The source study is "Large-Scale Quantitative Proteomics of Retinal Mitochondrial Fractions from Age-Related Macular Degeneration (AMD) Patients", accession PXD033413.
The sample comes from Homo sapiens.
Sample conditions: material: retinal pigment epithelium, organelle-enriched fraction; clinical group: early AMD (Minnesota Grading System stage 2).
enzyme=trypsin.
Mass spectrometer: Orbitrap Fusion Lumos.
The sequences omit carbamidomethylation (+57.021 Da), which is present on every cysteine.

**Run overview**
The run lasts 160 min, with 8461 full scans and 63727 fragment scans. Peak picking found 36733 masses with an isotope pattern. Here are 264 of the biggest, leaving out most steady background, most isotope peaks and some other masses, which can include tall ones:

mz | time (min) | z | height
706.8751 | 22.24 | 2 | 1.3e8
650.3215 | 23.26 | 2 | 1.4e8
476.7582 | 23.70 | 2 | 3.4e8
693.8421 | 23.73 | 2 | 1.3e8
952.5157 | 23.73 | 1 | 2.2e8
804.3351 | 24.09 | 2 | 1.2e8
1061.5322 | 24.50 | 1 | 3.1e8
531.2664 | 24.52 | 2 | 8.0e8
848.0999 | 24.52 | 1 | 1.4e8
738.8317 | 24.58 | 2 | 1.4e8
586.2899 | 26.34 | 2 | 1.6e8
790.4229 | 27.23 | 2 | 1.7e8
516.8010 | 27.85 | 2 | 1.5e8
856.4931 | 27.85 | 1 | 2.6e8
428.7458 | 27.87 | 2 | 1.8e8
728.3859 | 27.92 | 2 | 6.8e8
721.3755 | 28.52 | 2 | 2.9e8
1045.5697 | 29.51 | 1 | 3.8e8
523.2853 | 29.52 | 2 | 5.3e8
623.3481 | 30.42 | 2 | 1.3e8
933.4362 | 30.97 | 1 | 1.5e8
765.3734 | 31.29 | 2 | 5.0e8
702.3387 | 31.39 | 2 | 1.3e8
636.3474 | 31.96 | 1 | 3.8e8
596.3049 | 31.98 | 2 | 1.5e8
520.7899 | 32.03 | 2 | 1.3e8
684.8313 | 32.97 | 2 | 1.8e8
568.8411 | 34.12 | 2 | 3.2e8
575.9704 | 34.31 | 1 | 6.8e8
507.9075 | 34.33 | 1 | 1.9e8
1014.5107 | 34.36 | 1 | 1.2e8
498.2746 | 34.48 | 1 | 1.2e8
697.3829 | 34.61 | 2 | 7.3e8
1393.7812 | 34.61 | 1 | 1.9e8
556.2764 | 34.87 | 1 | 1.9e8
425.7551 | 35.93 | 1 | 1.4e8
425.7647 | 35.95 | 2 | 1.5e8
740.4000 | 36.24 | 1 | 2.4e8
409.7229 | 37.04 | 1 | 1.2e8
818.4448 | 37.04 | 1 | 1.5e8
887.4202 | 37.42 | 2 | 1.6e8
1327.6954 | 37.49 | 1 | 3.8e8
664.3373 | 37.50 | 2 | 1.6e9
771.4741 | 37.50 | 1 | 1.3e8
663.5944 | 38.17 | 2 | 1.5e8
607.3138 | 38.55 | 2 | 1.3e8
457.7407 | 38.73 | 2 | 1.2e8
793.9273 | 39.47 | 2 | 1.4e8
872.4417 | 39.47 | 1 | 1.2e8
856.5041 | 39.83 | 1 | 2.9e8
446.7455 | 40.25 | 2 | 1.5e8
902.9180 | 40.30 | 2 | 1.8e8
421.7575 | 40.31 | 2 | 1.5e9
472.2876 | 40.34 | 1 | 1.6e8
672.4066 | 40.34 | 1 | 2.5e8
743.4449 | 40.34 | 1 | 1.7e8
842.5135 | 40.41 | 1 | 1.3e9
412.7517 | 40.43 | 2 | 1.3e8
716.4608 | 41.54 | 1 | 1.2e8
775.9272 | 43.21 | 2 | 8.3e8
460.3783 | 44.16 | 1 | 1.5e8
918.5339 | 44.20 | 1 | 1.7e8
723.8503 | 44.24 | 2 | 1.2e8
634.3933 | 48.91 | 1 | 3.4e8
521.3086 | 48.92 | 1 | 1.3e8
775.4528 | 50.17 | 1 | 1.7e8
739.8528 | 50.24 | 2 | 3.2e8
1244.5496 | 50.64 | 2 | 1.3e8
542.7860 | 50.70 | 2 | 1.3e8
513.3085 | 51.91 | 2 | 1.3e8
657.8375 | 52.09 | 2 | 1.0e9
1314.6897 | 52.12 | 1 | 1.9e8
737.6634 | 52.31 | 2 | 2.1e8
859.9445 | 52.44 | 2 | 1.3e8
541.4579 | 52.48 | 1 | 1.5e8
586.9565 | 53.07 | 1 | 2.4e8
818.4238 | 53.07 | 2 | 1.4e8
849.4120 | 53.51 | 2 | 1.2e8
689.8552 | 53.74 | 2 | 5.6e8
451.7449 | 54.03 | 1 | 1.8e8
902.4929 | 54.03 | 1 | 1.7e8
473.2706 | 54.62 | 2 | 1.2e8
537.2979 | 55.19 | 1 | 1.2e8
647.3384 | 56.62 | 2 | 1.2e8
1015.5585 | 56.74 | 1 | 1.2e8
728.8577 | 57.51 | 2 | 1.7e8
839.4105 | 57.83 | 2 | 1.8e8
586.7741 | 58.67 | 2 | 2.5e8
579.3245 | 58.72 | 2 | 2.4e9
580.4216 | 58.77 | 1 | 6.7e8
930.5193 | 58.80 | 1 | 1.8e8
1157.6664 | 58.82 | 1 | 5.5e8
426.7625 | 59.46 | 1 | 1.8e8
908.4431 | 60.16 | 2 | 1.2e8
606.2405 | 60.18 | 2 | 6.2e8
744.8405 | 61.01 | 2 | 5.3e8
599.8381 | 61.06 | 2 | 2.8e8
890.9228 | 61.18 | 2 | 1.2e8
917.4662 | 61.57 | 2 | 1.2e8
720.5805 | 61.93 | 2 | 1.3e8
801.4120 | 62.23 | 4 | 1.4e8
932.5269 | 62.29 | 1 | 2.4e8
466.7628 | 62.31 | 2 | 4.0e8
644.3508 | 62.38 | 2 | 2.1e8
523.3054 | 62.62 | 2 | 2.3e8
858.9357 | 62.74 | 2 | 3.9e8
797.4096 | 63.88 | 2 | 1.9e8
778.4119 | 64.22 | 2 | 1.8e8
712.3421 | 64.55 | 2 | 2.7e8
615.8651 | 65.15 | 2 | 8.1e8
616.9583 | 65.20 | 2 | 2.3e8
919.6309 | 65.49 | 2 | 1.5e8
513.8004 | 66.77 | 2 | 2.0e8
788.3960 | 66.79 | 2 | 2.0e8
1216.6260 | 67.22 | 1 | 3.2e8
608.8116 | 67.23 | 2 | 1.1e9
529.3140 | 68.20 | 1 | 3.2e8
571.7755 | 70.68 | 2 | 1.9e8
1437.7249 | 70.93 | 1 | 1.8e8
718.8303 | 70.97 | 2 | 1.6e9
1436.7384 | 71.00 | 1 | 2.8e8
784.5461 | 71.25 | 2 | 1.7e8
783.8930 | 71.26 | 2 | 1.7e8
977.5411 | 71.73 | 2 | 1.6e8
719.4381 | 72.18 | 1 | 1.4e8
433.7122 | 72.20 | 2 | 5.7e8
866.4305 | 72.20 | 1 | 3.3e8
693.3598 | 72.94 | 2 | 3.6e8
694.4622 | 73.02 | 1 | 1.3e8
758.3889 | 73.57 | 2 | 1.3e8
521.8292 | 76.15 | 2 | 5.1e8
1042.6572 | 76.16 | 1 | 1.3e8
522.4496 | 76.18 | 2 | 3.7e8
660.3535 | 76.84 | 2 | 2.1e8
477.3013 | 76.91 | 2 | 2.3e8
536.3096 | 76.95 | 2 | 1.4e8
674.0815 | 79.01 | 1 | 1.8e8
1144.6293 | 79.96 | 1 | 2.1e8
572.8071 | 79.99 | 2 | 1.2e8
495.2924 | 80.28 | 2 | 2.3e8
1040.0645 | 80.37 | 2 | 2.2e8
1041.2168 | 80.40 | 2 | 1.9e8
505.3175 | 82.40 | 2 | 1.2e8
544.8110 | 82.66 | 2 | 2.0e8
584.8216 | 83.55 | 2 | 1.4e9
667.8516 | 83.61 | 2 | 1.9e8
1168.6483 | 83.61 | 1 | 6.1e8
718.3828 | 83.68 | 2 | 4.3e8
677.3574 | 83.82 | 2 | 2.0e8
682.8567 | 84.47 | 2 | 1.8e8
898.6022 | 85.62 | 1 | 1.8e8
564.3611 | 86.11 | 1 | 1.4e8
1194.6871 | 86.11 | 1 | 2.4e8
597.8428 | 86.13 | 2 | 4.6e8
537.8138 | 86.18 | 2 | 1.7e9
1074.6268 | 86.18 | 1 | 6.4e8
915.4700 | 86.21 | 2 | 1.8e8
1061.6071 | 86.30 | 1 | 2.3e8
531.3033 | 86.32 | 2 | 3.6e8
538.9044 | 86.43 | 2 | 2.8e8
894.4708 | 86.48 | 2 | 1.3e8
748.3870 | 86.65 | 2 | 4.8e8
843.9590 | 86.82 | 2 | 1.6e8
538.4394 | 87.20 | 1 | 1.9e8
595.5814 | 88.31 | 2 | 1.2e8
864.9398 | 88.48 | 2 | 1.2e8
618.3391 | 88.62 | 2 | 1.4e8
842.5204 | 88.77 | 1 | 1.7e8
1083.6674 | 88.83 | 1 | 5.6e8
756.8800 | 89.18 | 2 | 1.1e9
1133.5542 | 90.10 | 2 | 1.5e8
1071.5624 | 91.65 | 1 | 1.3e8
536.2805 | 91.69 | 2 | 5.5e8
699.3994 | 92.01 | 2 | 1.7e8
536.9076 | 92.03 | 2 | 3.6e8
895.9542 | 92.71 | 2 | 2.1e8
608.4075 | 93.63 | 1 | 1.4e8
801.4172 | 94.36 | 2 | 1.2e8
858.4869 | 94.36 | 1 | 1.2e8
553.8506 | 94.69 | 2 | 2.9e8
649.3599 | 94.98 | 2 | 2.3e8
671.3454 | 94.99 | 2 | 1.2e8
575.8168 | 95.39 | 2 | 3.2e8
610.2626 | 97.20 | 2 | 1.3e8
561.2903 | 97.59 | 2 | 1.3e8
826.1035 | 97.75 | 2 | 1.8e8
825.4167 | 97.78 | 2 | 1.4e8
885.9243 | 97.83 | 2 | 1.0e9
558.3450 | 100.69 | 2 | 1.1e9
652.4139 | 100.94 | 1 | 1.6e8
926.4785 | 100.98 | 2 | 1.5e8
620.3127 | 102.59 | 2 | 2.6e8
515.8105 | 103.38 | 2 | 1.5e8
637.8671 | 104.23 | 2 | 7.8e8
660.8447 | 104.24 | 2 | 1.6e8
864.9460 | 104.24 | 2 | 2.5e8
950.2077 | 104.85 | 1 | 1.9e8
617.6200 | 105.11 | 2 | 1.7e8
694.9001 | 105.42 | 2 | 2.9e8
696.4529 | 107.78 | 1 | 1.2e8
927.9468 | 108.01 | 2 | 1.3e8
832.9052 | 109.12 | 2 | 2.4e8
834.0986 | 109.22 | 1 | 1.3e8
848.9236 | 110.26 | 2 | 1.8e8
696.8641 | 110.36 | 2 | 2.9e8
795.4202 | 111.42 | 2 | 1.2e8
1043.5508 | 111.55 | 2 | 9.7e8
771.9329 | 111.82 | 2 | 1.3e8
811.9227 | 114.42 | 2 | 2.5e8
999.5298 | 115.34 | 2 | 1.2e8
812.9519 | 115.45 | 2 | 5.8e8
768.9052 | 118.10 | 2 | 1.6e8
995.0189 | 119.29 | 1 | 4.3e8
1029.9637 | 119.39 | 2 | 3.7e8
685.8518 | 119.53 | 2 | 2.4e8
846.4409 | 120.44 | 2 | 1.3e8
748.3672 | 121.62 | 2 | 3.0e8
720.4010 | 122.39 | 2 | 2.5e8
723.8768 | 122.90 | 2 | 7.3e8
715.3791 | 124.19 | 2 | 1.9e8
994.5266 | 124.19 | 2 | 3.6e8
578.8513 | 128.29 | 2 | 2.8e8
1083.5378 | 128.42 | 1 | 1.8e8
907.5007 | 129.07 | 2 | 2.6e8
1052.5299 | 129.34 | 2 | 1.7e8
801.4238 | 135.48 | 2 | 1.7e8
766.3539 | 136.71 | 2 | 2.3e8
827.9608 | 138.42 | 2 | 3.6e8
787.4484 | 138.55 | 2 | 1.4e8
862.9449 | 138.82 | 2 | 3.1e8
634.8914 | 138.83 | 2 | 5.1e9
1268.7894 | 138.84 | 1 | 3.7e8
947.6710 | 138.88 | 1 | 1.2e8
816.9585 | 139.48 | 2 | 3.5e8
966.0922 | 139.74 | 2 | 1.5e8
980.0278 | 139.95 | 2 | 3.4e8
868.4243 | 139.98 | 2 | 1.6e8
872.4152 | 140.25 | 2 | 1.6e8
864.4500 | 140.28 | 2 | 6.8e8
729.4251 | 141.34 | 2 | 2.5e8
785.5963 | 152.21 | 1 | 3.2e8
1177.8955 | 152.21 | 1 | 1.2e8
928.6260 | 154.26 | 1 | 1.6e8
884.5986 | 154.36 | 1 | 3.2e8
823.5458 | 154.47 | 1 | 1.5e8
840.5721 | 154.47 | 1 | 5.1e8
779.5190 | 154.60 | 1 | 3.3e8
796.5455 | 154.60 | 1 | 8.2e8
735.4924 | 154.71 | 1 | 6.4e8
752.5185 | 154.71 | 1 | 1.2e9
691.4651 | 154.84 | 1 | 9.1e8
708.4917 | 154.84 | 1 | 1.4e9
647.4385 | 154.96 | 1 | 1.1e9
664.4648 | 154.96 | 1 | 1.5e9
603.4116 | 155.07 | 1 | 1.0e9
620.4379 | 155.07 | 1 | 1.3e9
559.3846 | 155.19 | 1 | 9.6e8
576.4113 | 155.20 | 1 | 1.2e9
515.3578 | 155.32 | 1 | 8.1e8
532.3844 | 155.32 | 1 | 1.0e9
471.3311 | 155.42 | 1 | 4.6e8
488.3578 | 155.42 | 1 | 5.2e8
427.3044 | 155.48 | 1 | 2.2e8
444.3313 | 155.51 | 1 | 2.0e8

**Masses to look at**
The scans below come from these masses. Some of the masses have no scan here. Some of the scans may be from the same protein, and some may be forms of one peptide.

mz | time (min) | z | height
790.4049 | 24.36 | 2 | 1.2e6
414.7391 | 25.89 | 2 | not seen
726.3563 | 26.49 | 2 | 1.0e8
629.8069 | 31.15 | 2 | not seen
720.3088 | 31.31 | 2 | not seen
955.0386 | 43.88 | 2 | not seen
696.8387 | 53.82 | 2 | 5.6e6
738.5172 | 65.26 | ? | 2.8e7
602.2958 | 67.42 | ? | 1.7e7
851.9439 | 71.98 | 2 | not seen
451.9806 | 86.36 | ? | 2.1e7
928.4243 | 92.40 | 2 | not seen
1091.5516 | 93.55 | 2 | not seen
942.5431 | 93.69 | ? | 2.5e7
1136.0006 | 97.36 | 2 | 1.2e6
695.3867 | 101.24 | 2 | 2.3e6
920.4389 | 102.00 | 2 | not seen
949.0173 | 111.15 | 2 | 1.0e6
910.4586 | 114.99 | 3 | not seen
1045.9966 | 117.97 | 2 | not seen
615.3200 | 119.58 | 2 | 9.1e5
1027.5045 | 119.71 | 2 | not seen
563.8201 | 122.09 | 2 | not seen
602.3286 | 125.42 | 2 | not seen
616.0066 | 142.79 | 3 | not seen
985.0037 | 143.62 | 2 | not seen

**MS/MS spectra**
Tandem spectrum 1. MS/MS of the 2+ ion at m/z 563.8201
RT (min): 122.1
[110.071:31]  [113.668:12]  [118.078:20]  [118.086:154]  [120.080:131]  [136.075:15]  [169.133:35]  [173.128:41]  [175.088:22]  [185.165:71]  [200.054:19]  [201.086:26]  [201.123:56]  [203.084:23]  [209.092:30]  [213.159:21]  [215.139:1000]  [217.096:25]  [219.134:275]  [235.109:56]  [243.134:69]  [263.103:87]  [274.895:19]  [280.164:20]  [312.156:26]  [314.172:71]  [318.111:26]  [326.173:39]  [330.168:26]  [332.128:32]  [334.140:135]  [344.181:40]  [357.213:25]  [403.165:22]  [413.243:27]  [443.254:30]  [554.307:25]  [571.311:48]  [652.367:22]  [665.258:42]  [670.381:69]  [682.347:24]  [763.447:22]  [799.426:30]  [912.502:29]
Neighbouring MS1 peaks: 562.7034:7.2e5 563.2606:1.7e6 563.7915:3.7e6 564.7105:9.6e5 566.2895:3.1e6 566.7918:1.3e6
Peak annotations:
- 118.086: y1
- 215.139: y2
- 344.181: y3
- 213.159: b2
- 357.213: b4
- 670.381: b7
- 912.502: b9
- 326.173: y3-H2O
- 652.367: b7-H2O
- 185.165: a2
- 173.128: SL-CO internal
- 201.086: EA internal
- 201.123: SL internal
- 243.134: LE internal
- 314.172: LEA internal
Potential peptides:
- VLGSLEALEPV	firm, 99%
Protein: Amine oxidase [flavin-containing] B (MAOB, P27338)

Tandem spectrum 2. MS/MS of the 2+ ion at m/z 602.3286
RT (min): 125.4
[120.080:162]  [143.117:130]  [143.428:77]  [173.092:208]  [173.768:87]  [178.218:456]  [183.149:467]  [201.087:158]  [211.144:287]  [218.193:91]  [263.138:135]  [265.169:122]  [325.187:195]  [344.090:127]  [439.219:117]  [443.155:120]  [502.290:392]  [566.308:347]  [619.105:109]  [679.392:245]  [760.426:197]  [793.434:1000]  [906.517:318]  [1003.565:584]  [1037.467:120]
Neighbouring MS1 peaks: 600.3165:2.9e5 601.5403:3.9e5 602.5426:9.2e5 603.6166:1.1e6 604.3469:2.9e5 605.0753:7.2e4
Peak annotations: none
Potential peptides: not identified

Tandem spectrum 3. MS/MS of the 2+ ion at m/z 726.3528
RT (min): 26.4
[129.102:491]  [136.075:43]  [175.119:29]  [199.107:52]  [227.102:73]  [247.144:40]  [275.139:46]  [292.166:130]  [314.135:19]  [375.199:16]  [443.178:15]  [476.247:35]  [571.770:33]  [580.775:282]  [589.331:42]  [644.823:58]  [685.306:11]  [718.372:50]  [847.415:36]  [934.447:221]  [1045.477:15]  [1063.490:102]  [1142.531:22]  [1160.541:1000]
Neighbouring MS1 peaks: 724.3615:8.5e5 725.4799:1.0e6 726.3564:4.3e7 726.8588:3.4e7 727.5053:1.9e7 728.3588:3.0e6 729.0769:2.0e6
Peak annotations:
- 175.119: y1
- 375.199: y3
- 476.247: y4
- 589.331: y5
- 718.372: y6
- 847.415: y7
- 934.447: y8
- 1063.490: y9
- 1160.541: y10
- 580.775: y10(2+)
- 644.823: y11(2+)
- 292.166: b2
- 1045.477: y9-H2O
- 1142.531: y10-H2O
- 571.770: y10-H2O(2+)
- 275.139: b2-NH3
- 199.107: PE-CO internal
- 227.102: PE internal
- 314.135: PES internal
- 443.178: PESE internal
- 685.306: PESEEL internal
- 136.075: immonium Y
Potential peptides:
- YKPESEELTAER	firm, 99%
Protein: Protein disulfide-isomerase (P4HB, P07237)

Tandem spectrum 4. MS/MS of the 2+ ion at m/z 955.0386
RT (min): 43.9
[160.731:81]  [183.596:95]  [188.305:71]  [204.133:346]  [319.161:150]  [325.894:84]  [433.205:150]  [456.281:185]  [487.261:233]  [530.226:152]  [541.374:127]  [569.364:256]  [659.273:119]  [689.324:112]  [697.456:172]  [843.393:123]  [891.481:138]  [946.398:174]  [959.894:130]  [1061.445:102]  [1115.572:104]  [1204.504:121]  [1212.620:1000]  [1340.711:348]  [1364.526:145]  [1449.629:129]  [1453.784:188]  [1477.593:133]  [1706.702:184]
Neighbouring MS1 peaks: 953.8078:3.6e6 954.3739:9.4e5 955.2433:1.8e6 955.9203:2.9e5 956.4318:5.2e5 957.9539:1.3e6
Peak annotations:
- 487.261: y4
- 1115.572: y10
- 1212.620: y11
- 1340.711: y12
- 1453.784: y13
- 456.281: b4
- 569.364: b5
- 697.456: b6
- 541.374: a5
Potential peptides:
- KVEVIKPLVAETDTPNR	good, 90%
Protein: 3-hydroxy-3-methylglutaryl-coenzyme A reductase (HMGCR, P04035)

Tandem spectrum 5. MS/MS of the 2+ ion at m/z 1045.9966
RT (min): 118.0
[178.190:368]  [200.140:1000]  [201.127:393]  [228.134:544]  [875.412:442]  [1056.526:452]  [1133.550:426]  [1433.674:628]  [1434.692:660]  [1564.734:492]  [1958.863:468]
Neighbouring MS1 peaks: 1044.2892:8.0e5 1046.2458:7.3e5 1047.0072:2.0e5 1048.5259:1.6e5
Peak annotations:
- 1133.550: y10
- 1433.674: y13
- 1564.734: y14
- 228.134: b2
- 200.140: a2
Potential peptides:
- NIADLMTQAGVEELESENK	tentative, 60%
- something else	tentative, 40%
Protein: Heat shock factor-binding protein 1 (HSBP1, O75506), if the peptide is right

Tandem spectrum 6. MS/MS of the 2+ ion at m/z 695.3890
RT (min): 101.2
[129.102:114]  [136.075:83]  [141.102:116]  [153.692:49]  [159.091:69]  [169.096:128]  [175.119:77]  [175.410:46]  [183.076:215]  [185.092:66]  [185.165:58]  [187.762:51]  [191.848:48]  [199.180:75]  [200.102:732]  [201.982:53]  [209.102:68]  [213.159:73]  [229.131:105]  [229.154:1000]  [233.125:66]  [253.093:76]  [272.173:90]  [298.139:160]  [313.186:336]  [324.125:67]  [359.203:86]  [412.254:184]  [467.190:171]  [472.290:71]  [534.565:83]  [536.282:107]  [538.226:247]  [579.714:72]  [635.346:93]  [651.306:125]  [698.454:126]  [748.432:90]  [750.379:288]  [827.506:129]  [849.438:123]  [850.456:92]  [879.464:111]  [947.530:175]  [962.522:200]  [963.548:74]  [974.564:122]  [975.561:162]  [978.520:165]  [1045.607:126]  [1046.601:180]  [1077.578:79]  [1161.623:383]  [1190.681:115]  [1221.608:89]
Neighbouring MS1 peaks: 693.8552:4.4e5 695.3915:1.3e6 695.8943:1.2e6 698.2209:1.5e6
Peak annotations:
- 229.154: y2
- 879.464: y8
- 978.520: y9
- 1190.681: y11
- 200.102: b2
- 313.186: b3
- 412.254: b4
- 947.530: b9
- 1046.601: b10
- 1161.623: b11
- 183.076: b2-NH3
- 185.165: LV-CO internal
- 209.102: AH internal
- 213.159: LV internal
- 253.093: HD internal
- 467.190: HDVD internal
Potential peptides:
- AQLVVIAHDVDPI	firm, 99%
Protein: Large ribosomal subunit protein eL8 (RPL7A, P62424)

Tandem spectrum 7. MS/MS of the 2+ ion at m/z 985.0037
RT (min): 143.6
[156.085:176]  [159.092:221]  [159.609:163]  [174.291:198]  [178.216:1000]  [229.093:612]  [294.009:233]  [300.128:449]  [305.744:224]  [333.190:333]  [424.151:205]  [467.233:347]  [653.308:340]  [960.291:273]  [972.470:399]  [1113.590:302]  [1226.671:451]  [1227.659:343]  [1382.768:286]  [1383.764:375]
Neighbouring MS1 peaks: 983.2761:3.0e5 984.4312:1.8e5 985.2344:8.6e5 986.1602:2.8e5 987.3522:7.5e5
Peak annotations:
- 1113.590: y10
- 1226.671: y11
- 1382.768: y13
- 229.093: b2
- 300.128: b3
- 1383.764: y13 13C
Potential peptides:
- NNAASEGVLASFFNSLLSK	good, 90%
Protein: Cytoplasmic dynein 1 light intermediate chain 2 (DYNC1LI2, O43237)

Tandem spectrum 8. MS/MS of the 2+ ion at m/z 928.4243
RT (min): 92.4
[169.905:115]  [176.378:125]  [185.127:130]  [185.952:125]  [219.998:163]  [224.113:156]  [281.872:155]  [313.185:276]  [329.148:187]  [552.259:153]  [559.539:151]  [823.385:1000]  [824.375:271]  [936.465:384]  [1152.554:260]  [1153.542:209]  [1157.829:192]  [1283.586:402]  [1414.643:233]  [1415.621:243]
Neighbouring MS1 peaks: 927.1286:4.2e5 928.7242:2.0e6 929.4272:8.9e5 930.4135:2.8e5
Peak annotations:
- 552.259: y4
- 823.385: y7
- 936.465: y8
- 1152.554: y10
- 1283.586: y11
- 1414.643: y12
- 185.127: b2
- 313.185: b3
- 329.148: AQE internal
Potential peptides:
- LAQEMMTDLPSSFEEK	firm, 99%
Protein: Sterol carrier protein 2 (SCP2, P22307)

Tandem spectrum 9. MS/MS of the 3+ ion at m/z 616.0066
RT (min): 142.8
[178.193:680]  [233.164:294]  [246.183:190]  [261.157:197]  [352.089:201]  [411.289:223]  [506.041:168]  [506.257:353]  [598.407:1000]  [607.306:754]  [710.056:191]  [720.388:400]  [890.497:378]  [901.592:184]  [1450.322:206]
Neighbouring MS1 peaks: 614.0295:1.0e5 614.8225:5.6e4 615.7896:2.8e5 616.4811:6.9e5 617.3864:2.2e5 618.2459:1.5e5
Peak annotations:
- 506.257: y5
- 607.306: y6
- 720.388: y7
- 890.497: y9
- 261.157: b2
- 233.164: a2
Potential peptides:
- FLEPWLGLGLLTSTGNK	good, 90%
Protein: Cytochrome P450 4V2 (CYP4V2, Q6ZWL3)

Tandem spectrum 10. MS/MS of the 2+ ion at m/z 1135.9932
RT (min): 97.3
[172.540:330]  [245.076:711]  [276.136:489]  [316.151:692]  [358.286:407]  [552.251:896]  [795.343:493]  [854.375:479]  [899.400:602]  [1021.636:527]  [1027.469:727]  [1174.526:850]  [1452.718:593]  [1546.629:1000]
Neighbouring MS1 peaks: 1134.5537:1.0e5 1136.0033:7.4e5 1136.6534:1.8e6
Peak annotations:
- 854.375: y7
- 552.251: b5
- 899.400: b8
- 1174.526: b10
- 795.343: b7-NH3
- 245.076: DE internal
- 276.136: QF internal
- 316.151: SLD internal
Potential peptides:
- HSVNNPYSQFQDEYSLDEV	good, 90%
Protein: Sterol carrier protein 2 (SCP2, P22307)

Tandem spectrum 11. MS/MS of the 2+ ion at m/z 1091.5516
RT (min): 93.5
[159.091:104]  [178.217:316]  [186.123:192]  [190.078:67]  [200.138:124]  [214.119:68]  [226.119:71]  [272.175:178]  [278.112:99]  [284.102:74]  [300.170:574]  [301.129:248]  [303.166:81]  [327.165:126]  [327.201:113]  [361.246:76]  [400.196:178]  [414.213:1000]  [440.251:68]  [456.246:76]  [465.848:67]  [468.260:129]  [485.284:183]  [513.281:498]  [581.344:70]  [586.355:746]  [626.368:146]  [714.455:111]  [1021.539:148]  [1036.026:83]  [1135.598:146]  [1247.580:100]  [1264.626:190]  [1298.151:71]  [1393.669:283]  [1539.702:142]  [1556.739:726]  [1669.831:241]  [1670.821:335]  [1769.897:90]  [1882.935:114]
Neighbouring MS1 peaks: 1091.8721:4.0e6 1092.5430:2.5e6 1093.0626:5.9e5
Peak annotations:
- 361.246: y3
- 586.355: y5
- 714.455: y6
- 1021.539: y8
- 1135.598: y9
- 1264.626: y10
- 1393.669: y11
- 1556.739: y12
- 1669.831: y13
- 1882.935: y15
- 300.170: b2
- 414.213: b3
- 513.281: b4
- 626.368: b5
- 1539.702: y12-NH3
- 272.175: a2
- 485.284: a4
- 186.123: NV-CO internal
- 214.119: NV internal
- 226.119: PQ internal
- 301.129: WN internal
- 327.165: PQT internal
- 327.201: NVI internal
- 400.196: WNV internal
- 440.251: PQTI internal
- 159.091: immonium W
- 1670.821: y13 13C
Potential peptides:
- IWNVIYEENCFKPQTIK	firm, 99%
Protein: ERO1-like protein alpha (ERO1A, Q96HE7)

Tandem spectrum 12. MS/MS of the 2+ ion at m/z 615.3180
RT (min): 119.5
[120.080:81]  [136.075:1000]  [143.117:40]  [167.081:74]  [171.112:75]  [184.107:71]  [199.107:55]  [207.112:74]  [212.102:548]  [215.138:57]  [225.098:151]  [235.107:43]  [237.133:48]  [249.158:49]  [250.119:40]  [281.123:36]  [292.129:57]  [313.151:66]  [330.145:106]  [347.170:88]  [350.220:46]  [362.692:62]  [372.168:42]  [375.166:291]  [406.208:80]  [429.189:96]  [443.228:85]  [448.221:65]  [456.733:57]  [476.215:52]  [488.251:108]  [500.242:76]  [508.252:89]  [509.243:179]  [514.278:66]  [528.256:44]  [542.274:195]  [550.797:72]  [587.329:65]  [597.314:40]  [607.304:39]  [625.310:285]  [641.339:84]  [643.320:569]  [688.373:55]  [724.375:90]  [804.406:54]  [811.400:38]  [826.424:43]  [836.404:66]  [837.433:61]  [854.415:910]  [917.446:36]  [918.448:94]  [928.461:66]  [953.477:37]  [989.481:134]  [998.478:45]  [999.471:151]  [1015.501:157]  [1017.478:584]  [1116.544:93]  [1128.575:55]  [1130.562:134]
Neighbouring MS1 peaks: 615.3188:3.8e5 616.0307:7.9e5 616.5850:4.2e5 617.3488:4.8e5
Peak annotations: none
Potential peptides: no reliable match

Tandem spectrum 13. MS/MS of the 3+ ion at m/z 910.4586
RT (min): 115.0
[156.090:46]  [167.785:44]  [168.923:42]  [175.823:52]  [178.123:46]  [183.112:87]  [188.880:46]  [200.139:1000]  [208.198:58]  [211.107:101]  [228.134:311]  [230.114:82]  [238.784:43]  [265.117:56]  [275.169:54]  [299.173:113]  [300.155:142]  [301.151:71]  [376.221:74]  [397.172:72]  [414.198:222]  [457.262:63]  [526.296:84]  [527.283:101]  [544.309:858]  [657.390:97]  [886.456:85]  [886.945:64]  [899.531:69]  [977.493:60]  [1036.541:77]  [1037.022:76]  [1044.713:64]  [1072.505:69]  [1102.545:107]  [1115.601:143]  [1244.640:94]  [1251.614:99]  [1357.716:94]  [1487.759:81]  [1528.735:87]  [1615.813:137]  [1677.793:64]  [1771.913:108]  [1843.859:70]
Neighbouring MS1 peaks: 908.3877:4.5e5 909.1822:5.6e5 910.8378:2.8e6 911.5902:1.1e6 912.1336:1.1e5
Peak annotations:
- 275.169: y2
- 376.221: y3
- 544.309: y5
- 657.390: y6
- 899.531: y8
- 1115.601: y10
- 1244.640: y11
- 1357.716: y12
- 1615.813: y14
- 1771.913: y16
- 886.456: y16(2+)
- 1036.541: y19(2+)
- 1251.614: y23(2+)
- 228.134: b2
- 299.173: b3
- 414.198: b4
- 527.283: b5
- 526.296: y5-H2O
- 977.493: y18-NH3(2+)
- 211.107: b2-NH3
- 397.172: b4-NH3
- 200.139: a2
- 230.114: TQ internal
- 300.155: IAD internal
- 301.151: TQA internal
Potential peptides:
- NIADLMTQAGVEELESENKIPATQK	firm, 99%
Protein: Heat shock factor-binding protein 1 (HSBP1, O75506)

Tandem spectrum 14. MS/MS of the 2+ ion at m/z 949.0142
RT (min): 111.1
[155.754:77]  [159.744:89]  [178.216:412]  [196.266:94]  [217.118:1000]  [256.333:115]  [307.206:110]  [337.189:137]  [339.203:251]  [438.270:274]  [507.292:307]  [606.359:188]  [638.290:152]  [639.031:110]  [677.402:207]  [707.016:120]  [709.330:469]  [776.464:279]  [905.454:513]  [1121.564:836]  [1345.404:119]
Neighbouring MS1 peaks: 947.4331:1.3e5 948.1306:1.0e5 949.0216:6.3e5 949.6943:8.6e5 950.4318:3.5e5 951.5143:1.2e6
Peak annotations:
- 217.118: y2
- 1121.564: y12
- 339.203: b4
- 507.292: b6
- 677.402: b8
- 776.464: b9
- 337.189: APAP internal
- 438.270: PAAVV internal
Potential peptides:
- VAPAPAAVVPPTGPGMAPVPT	good, 90%
Protein: Dihydrolipoyllysine-residue acetyltransferase component of pyruvate dehydrogenase complex, mitochondrial (DLAT, P10515)

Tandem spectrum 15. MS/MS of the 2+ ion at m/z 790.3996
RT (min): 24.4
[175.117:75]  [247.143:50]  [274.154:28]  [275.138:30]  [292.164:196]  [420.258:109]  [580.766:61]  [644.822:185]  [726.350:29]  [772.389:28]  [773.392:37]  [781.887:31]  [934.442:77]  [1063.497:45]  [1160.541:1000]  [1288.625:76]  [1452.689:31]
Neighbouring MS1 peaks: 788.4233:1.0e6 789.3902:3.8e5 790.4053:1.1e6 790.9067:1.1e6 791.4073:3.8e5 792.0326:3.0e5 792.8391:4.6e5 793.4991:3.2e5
Compared with scan 3, the neutral mass is about 128.09 Da heavier. The peaks in common include that scan's y1, y8, y9, y10, y10(2+) and y11(2+). Shifted by that mass: scan 3's b2 to 420.258 (b3 here).
Peak annotations:
- 175.117: y1
- 934.442: y8
- 1063.497: y9
- 1160.541: y10
- 580.766: y10(2+)
- 1288.625: y11
- 644.822: y11(2+)
- 726.350: y12(2+)
- 292.164: b2
- 420.258: b3
- 274.154: b2-H2O
- 275.138: b2-NH3
- 781.887: precursor-NH3(2+)
Potential peptides:
- KYKPESEELTAER	firm, 99%
Protein: Protein disulfide-isomerase (P4HB, P07237)

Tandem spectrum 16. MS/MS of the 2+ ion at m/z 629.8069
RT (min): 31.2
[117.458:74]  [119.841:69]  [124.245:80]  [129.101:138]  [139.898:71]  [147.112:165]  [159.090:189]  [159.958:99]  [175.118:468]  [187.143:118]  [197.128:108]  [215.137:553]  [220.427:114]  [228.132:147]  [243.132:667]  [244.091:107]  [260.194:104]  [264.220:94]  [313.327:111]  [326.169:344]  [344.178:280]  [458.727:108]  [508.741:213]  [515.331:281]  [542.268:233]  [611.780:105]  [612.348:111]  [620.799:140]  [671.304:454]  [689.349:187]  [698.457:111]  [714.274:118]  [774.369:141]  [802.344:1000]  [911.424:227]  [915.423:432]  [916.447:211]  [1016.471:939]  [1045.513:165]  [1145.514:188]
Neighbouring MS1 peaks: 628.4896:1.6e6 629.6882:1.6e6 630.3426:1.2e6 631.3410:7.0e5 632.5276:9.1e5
Peak annotations:
- 175.118: y1
- 542.268: y4
- 671.304: y5
- 802.344: y6
- 915.423: y7
- 1016.471: y8
- 508.741: y8(2+)
- 1145.514: y9
- 243.132: b2
- 344.178: b3
- 326.169: b3-H2O
- 215.137: a2
- 620.799: precursor-H2O(2+)
Potential peptides:
- LETLMETHER	firm, 99%
Protein: 3-hydroxy-3-methylglutaryl-coenzyme A reductase (HMGCR, P04035)

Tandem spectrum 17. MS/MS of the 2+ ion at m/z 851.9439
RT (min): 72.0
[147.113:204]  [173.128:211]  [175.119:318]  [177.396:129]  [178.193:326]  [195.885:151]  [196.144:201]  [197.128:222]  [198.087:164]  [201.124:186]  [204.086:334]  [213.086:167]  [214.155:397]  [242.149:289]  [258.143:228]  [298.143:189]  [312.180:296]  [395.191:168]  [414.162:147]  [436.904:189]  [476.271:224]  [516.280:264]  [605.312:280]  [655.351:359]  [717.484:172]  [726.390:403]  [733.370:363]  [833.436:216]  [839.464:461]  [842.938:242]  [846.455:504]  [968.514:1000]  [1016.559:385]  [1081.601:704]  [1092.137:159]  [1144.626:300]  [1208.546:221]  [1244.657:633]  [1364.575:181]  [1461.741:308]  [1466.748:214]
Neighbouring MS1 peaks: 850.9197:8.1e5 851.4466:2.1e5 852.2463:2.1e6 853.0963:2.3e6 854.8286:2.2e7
Peak annotations:
- 147.113: y1
- 476.271: y4
- 605.312: y5
- 733.370: y6
- 846.455: y7
- 1016.559: y9
- 1144.626: y10
- 1461.741: y13
- 242.149: b2
- 258.143: y2-H2O
- 214.155: a2
- 842.938: precursor-H2O(2+)
Potential peptides:
- QLSTEQAVLQESLEK	firm, 99%
Protein: Microtubule-associated tumor suppressor 1 (MTUS1, Q9ULD2)

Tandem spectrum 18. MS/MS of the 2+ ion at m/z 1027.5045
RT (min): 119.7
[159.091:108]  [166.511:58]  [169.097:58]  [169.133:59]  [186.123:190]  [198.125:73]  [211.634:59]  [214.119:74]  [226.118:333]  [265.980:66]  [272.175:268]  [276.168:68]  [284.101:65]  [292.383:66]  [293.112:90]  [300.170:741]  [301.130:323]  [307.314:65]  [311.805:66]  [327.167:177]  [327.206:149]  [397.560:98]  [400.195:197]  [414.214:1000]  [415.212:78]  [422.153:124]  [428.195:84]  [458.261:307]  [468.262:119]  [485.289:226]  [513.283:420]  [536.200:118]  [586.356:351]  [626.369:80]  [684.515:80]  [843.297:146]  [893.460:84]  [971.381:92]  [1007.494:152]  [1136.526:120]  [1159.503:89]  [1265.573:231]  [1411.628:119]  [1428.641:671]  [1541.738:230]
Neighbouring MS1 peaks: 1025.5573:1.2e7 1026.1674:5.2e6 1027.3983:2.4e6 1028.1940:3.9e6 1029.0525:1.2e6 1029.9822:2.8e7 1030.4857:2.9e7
Against scan 11, this peptide measures about 128.09 Da lighter. Recurring here: that scan's b2, b3, b4 and b5. Moved by the same mass: that scan's y5 to 458.261 (y4 here), y6 to 586.356 (y5 here), y8 to 893.460 (y7 here), y9 to 1007.494 (y8 here), y10 to 1136.526 (y9 here).
Peak annotations:
- 458.261: y4
- 586.356: y5
- 893.460: y7
- 1007.494: y8
- 1136.526: y9
- 1265.573: y10
- 1428.641: y11
- 1541.738: y12
- 300.170: b2
- 414.214: b3
- 513.283: b4
- 626.369: b5
- 1411.628: y11-NH3
- 272.175: a2
- 485.289: a4
- 186.123: NV-CO internal
- 198.125: PQ-CO internal
- 214.119: NV internal
- 226.118: PQ internal
- 276.168: FK internal
- 293.112: YE internal
- 301.130: WN internal
- 327.167: PQT internal
- 400.195: WNV internal
- 422.153: YEE internal
- 536.200: YEEN internal
- 159.091: immonium W
Potential peptides:
- IWNVIYEENCFKPQTI	firm, 99%
Protein: ERO1-like protein alpha (ERO1A, Q96HE7)

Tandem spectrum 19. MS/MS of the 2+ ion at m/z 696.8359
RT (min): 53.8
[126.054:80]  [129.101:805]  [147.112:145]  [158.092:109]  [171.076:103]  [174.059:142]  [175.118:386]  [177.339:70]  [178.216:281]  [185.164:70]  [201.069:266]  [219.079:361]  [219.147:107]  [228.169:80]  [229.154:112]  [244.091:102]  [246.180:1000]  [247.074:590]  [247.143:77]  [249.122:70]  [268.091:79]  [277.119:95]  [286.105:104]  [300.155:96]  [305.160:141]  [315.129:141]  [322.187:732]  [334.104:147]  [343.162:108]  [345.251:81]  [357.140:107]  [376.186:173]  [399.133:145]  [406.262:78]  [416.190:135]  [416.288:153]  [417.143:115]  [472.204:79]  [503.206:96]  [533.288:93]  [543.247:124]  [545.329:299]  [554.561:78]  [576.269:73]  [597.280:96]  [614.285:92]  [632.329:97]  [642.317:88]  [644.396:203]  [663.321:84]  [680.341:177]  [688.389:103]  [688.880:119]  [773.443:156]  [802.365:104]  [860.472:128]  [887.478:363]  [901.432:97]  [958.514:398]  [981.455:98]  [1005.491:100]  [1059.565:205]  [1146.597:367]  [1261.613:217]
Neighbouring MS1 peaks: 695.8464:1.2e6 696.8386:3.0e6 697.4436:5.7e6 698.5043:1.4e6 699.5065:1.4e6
Peak annotations:
- 246.180: y2
- 345.251: y3
- 416.288: y4
- 545.329: y5
- 644.396: y6
- 773.443: y7
- 887.478: y8
- 958.514: y9
- 1059.565: y10
- 1146.597: y11
- 1261.613: y12
- 247.074: b2
- 334.104: b3
- 228.169: y2-H2O
- 229.154: y2-NH3
- 417.143: b4-H2O
- 219.079: a2
- 244.091: NE internal
- 300.155: VEA internal
- 315.129: ANE internal
- 343.162: NEV internal
- 472.204: NEVE internal
Potential peptides:
- MDSTANEVEAVKV	firm, 99%
Protein: Protein disulfide-isomerase (P4HB, P07237)

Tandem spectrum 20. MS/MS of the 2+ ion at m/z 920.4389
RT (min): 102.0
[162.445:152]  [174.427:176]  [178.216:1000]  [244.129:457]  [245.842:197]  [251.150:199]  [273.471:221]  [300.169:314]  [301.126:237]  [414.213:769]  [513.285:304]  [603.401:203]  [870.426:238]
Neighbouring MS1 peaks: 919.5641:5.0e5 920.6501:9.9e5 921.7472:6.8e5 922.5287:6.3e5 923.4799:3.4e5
Compared with scan 18, this peptide measures about 214.13 Da lighter. Shared peaks include scan 18's b2, b3 and b4. Shifted by that mass: scan 18's y4 to 244.129 (y2 here).
Peak annotations:
- 244.129: y2
- 300.169: b2
- 414.213: b3
- 513.285: b4
Potential peptides:
- IWNVIYEENCFKPQ	good, 90%
Protein: ERO1-like protein alpha (ERO1A, Q96HE7)

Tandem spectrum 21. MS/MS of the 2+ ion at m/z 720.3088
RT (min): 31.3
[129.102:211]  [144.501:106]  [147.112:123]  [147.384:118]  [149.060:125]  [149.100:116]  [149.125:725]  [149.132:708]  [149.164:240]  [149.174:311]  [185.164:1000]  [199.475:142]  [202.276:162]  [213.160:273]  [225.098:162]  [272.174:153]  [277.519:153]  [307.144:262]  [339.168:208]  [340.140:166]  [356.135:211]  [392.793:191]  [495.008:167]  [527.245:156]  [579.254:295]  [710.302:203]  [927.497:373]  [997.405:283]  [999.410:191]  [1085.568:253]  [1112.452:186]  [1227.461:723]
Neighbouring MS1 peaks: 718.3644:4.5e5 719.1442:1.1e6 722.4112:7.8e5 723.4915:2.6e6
Peak annotations:
- 147.112: y1
- 307.144: y2
- 579.254: y5
- 710.302: y6
- 997.405: y9
- 1112.452: y10
- 1227.461: y11
- 213.160: b2
- 129.102: y1-H2O
- 185.164: a2
Potential peptides:
- LVDDTDAMSNACK	firm, 99%
Protein: Leptin receptor overlapping transcript-like 1 (LEPROTL1, O95214)

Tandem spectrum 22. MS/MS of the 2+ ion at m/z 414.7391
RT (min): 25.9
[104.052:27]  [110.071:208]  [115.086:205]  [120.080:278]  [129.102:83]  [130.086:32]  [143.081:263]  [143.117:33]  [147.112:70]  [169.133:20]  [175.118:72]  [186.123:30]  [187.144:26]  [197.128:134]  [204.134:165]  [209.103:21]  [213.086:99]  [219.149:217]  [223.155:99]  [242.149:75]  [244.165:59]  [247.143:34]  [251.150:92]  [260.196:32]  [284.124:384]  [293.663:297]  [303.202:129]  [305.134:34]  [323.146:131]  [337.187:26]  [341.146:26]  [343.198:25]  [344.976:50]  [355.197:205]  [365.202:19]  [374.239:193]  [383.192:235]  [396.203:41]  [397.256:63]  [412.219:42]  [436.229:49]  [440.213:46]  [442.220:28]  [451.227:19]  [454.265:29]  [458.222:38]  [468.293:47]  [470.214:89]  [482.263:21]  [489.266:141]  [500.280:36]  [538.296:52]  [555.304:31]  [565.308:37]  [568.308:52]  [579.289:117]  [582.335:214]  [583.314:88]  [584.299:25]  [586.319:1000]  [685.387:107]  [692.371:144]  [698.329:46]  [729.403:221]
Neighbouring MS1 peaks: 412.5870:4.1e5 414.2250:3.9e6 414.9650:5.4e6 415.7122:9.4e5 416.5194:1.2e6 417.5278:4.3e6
Peak annotations:
- 147.112: y1
- 260.196: y2
- 397.256: y3
- 468.293: y4
- 582.335: y5
- 729.403: y6
- 365.202: y6(2+)
- 247.143: b2
- 129.102: y1-H2O
- 130.086: y1-NH3
- 565.308: y5-NH3
- 219.149: a2
- 323.146: NAH internal
- 436.229: NAHI internal
- 470.214: FNAH internal
- 110.071: immonium H
- 120.080: immonium F
Potential peptides:
- VFNAHIK	good, 95%
Protein: Dihydrolipoyllysine-residue acetyltransferase component of pyruvate dehydrogenase complex, mitochondrial (DLAT, P10515)
Likely interfering peptide: AAVPDAVGK (2+, m/z 414.23): b2 143.081, y2 204.134, b3 242.149, y3 303.202, y4 374.239, y5 489.266, y6 586.319, y7 685.387

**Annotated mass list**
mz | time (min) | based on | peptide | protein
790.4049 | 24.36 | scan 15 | KYKPESEELTAER | P4HB
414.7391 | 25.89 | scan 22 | VFNAHIK | DLAT
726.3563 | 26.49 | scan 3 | YKPESEELTAER | P4HB
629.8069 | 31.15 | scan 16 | LETLMETHER | HMGCR
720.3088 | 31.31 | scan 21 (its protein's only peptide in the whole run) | LVDDTDAMSNACK | LEPROTL1 (rests on one peptide)
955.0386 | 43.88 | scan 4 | KVEVIKPLVAETDTPNR | HMGCR
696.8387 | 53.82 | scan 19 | MDSTANEVEAVKV | P4HB
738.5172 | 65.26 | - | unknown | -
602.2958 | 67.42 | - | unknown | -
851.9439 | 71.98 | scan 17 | QLSTEQAVLQESLEK | MTUS1
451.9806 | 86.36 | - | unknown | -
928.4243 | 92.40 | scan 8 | LAQEMMTDLPSSFEEK | SCP2
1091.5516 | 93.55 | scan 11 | IWNVIYEENCFKPQTIK | ERO1A
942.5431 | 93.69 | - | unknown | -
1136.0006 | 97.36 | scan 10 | HSVNNPYSQFQDEYSLDEV | SCP2
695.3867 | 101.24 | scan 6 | AQLVVIAHDVDPI | RPL7A
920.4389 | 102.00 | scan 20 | IWNVIYEENCFKPQ | ERO1A
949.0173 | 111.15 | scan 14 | VAPAPAAVVPPTGPGMAPVPT | DLAT
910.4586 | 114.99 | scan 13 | NIADLMTQAGVEELESENKIPATQK | HSBP1
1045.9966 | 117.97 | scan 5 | NIADLMTQAGVEELESENK (uncertain) | HSBP1, if the peptide is right
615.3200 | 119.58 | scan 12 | unknown | -
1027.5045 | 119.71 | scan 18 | IWNVIYEENCFKPQTI | ERO1A
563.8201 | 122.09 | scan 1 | VLGSLEALEPV | MAOB
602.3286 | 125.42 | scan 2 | unknown | -
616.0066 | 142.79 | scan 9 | FLEPWLGLGLLTSTGNK | CYP4V2
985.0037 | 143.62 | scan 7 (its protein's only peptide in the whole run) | NNAASEGVLASFFNSLLSK | DYNC1LI2 (rests on one peptide)

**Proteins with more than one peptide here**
- Scans 3, 15 and 19: 3 peptides of Protein disulfide-isomerase (P4HB, P07237). These scans cover residues 326-338 and 425-437 of its 508 residues.
- Scans 4 and 16: 2 peptides of 3-hydroxy-3-methylglutaryl-coenzyme A reductase (HMGCR, P04035). These scans cover residues 396-412 and 481-490 of its 888 residues.
- Scans 8 and 10: 2 peptides of Sterol carrier protein 2 (SCP2, P22307). These scans cover residues 191-209 and 255-270 of its 547 residues.
- Scans 11, 18 and 20: 3 peptides of ERO1-like protein alpha (ERO1A, Q96HE7). These scans cover residues 199-215 of its 468 residues.
- Scans 14 and 22: 2 peptides of Dihydrolipoyllysine-residue acetyltransferase component of pyruvate dehydrogenase complex, mitochondrial (DLAT, P10515). These scans cover residues 397-417 and 526-532 of its 647 residues.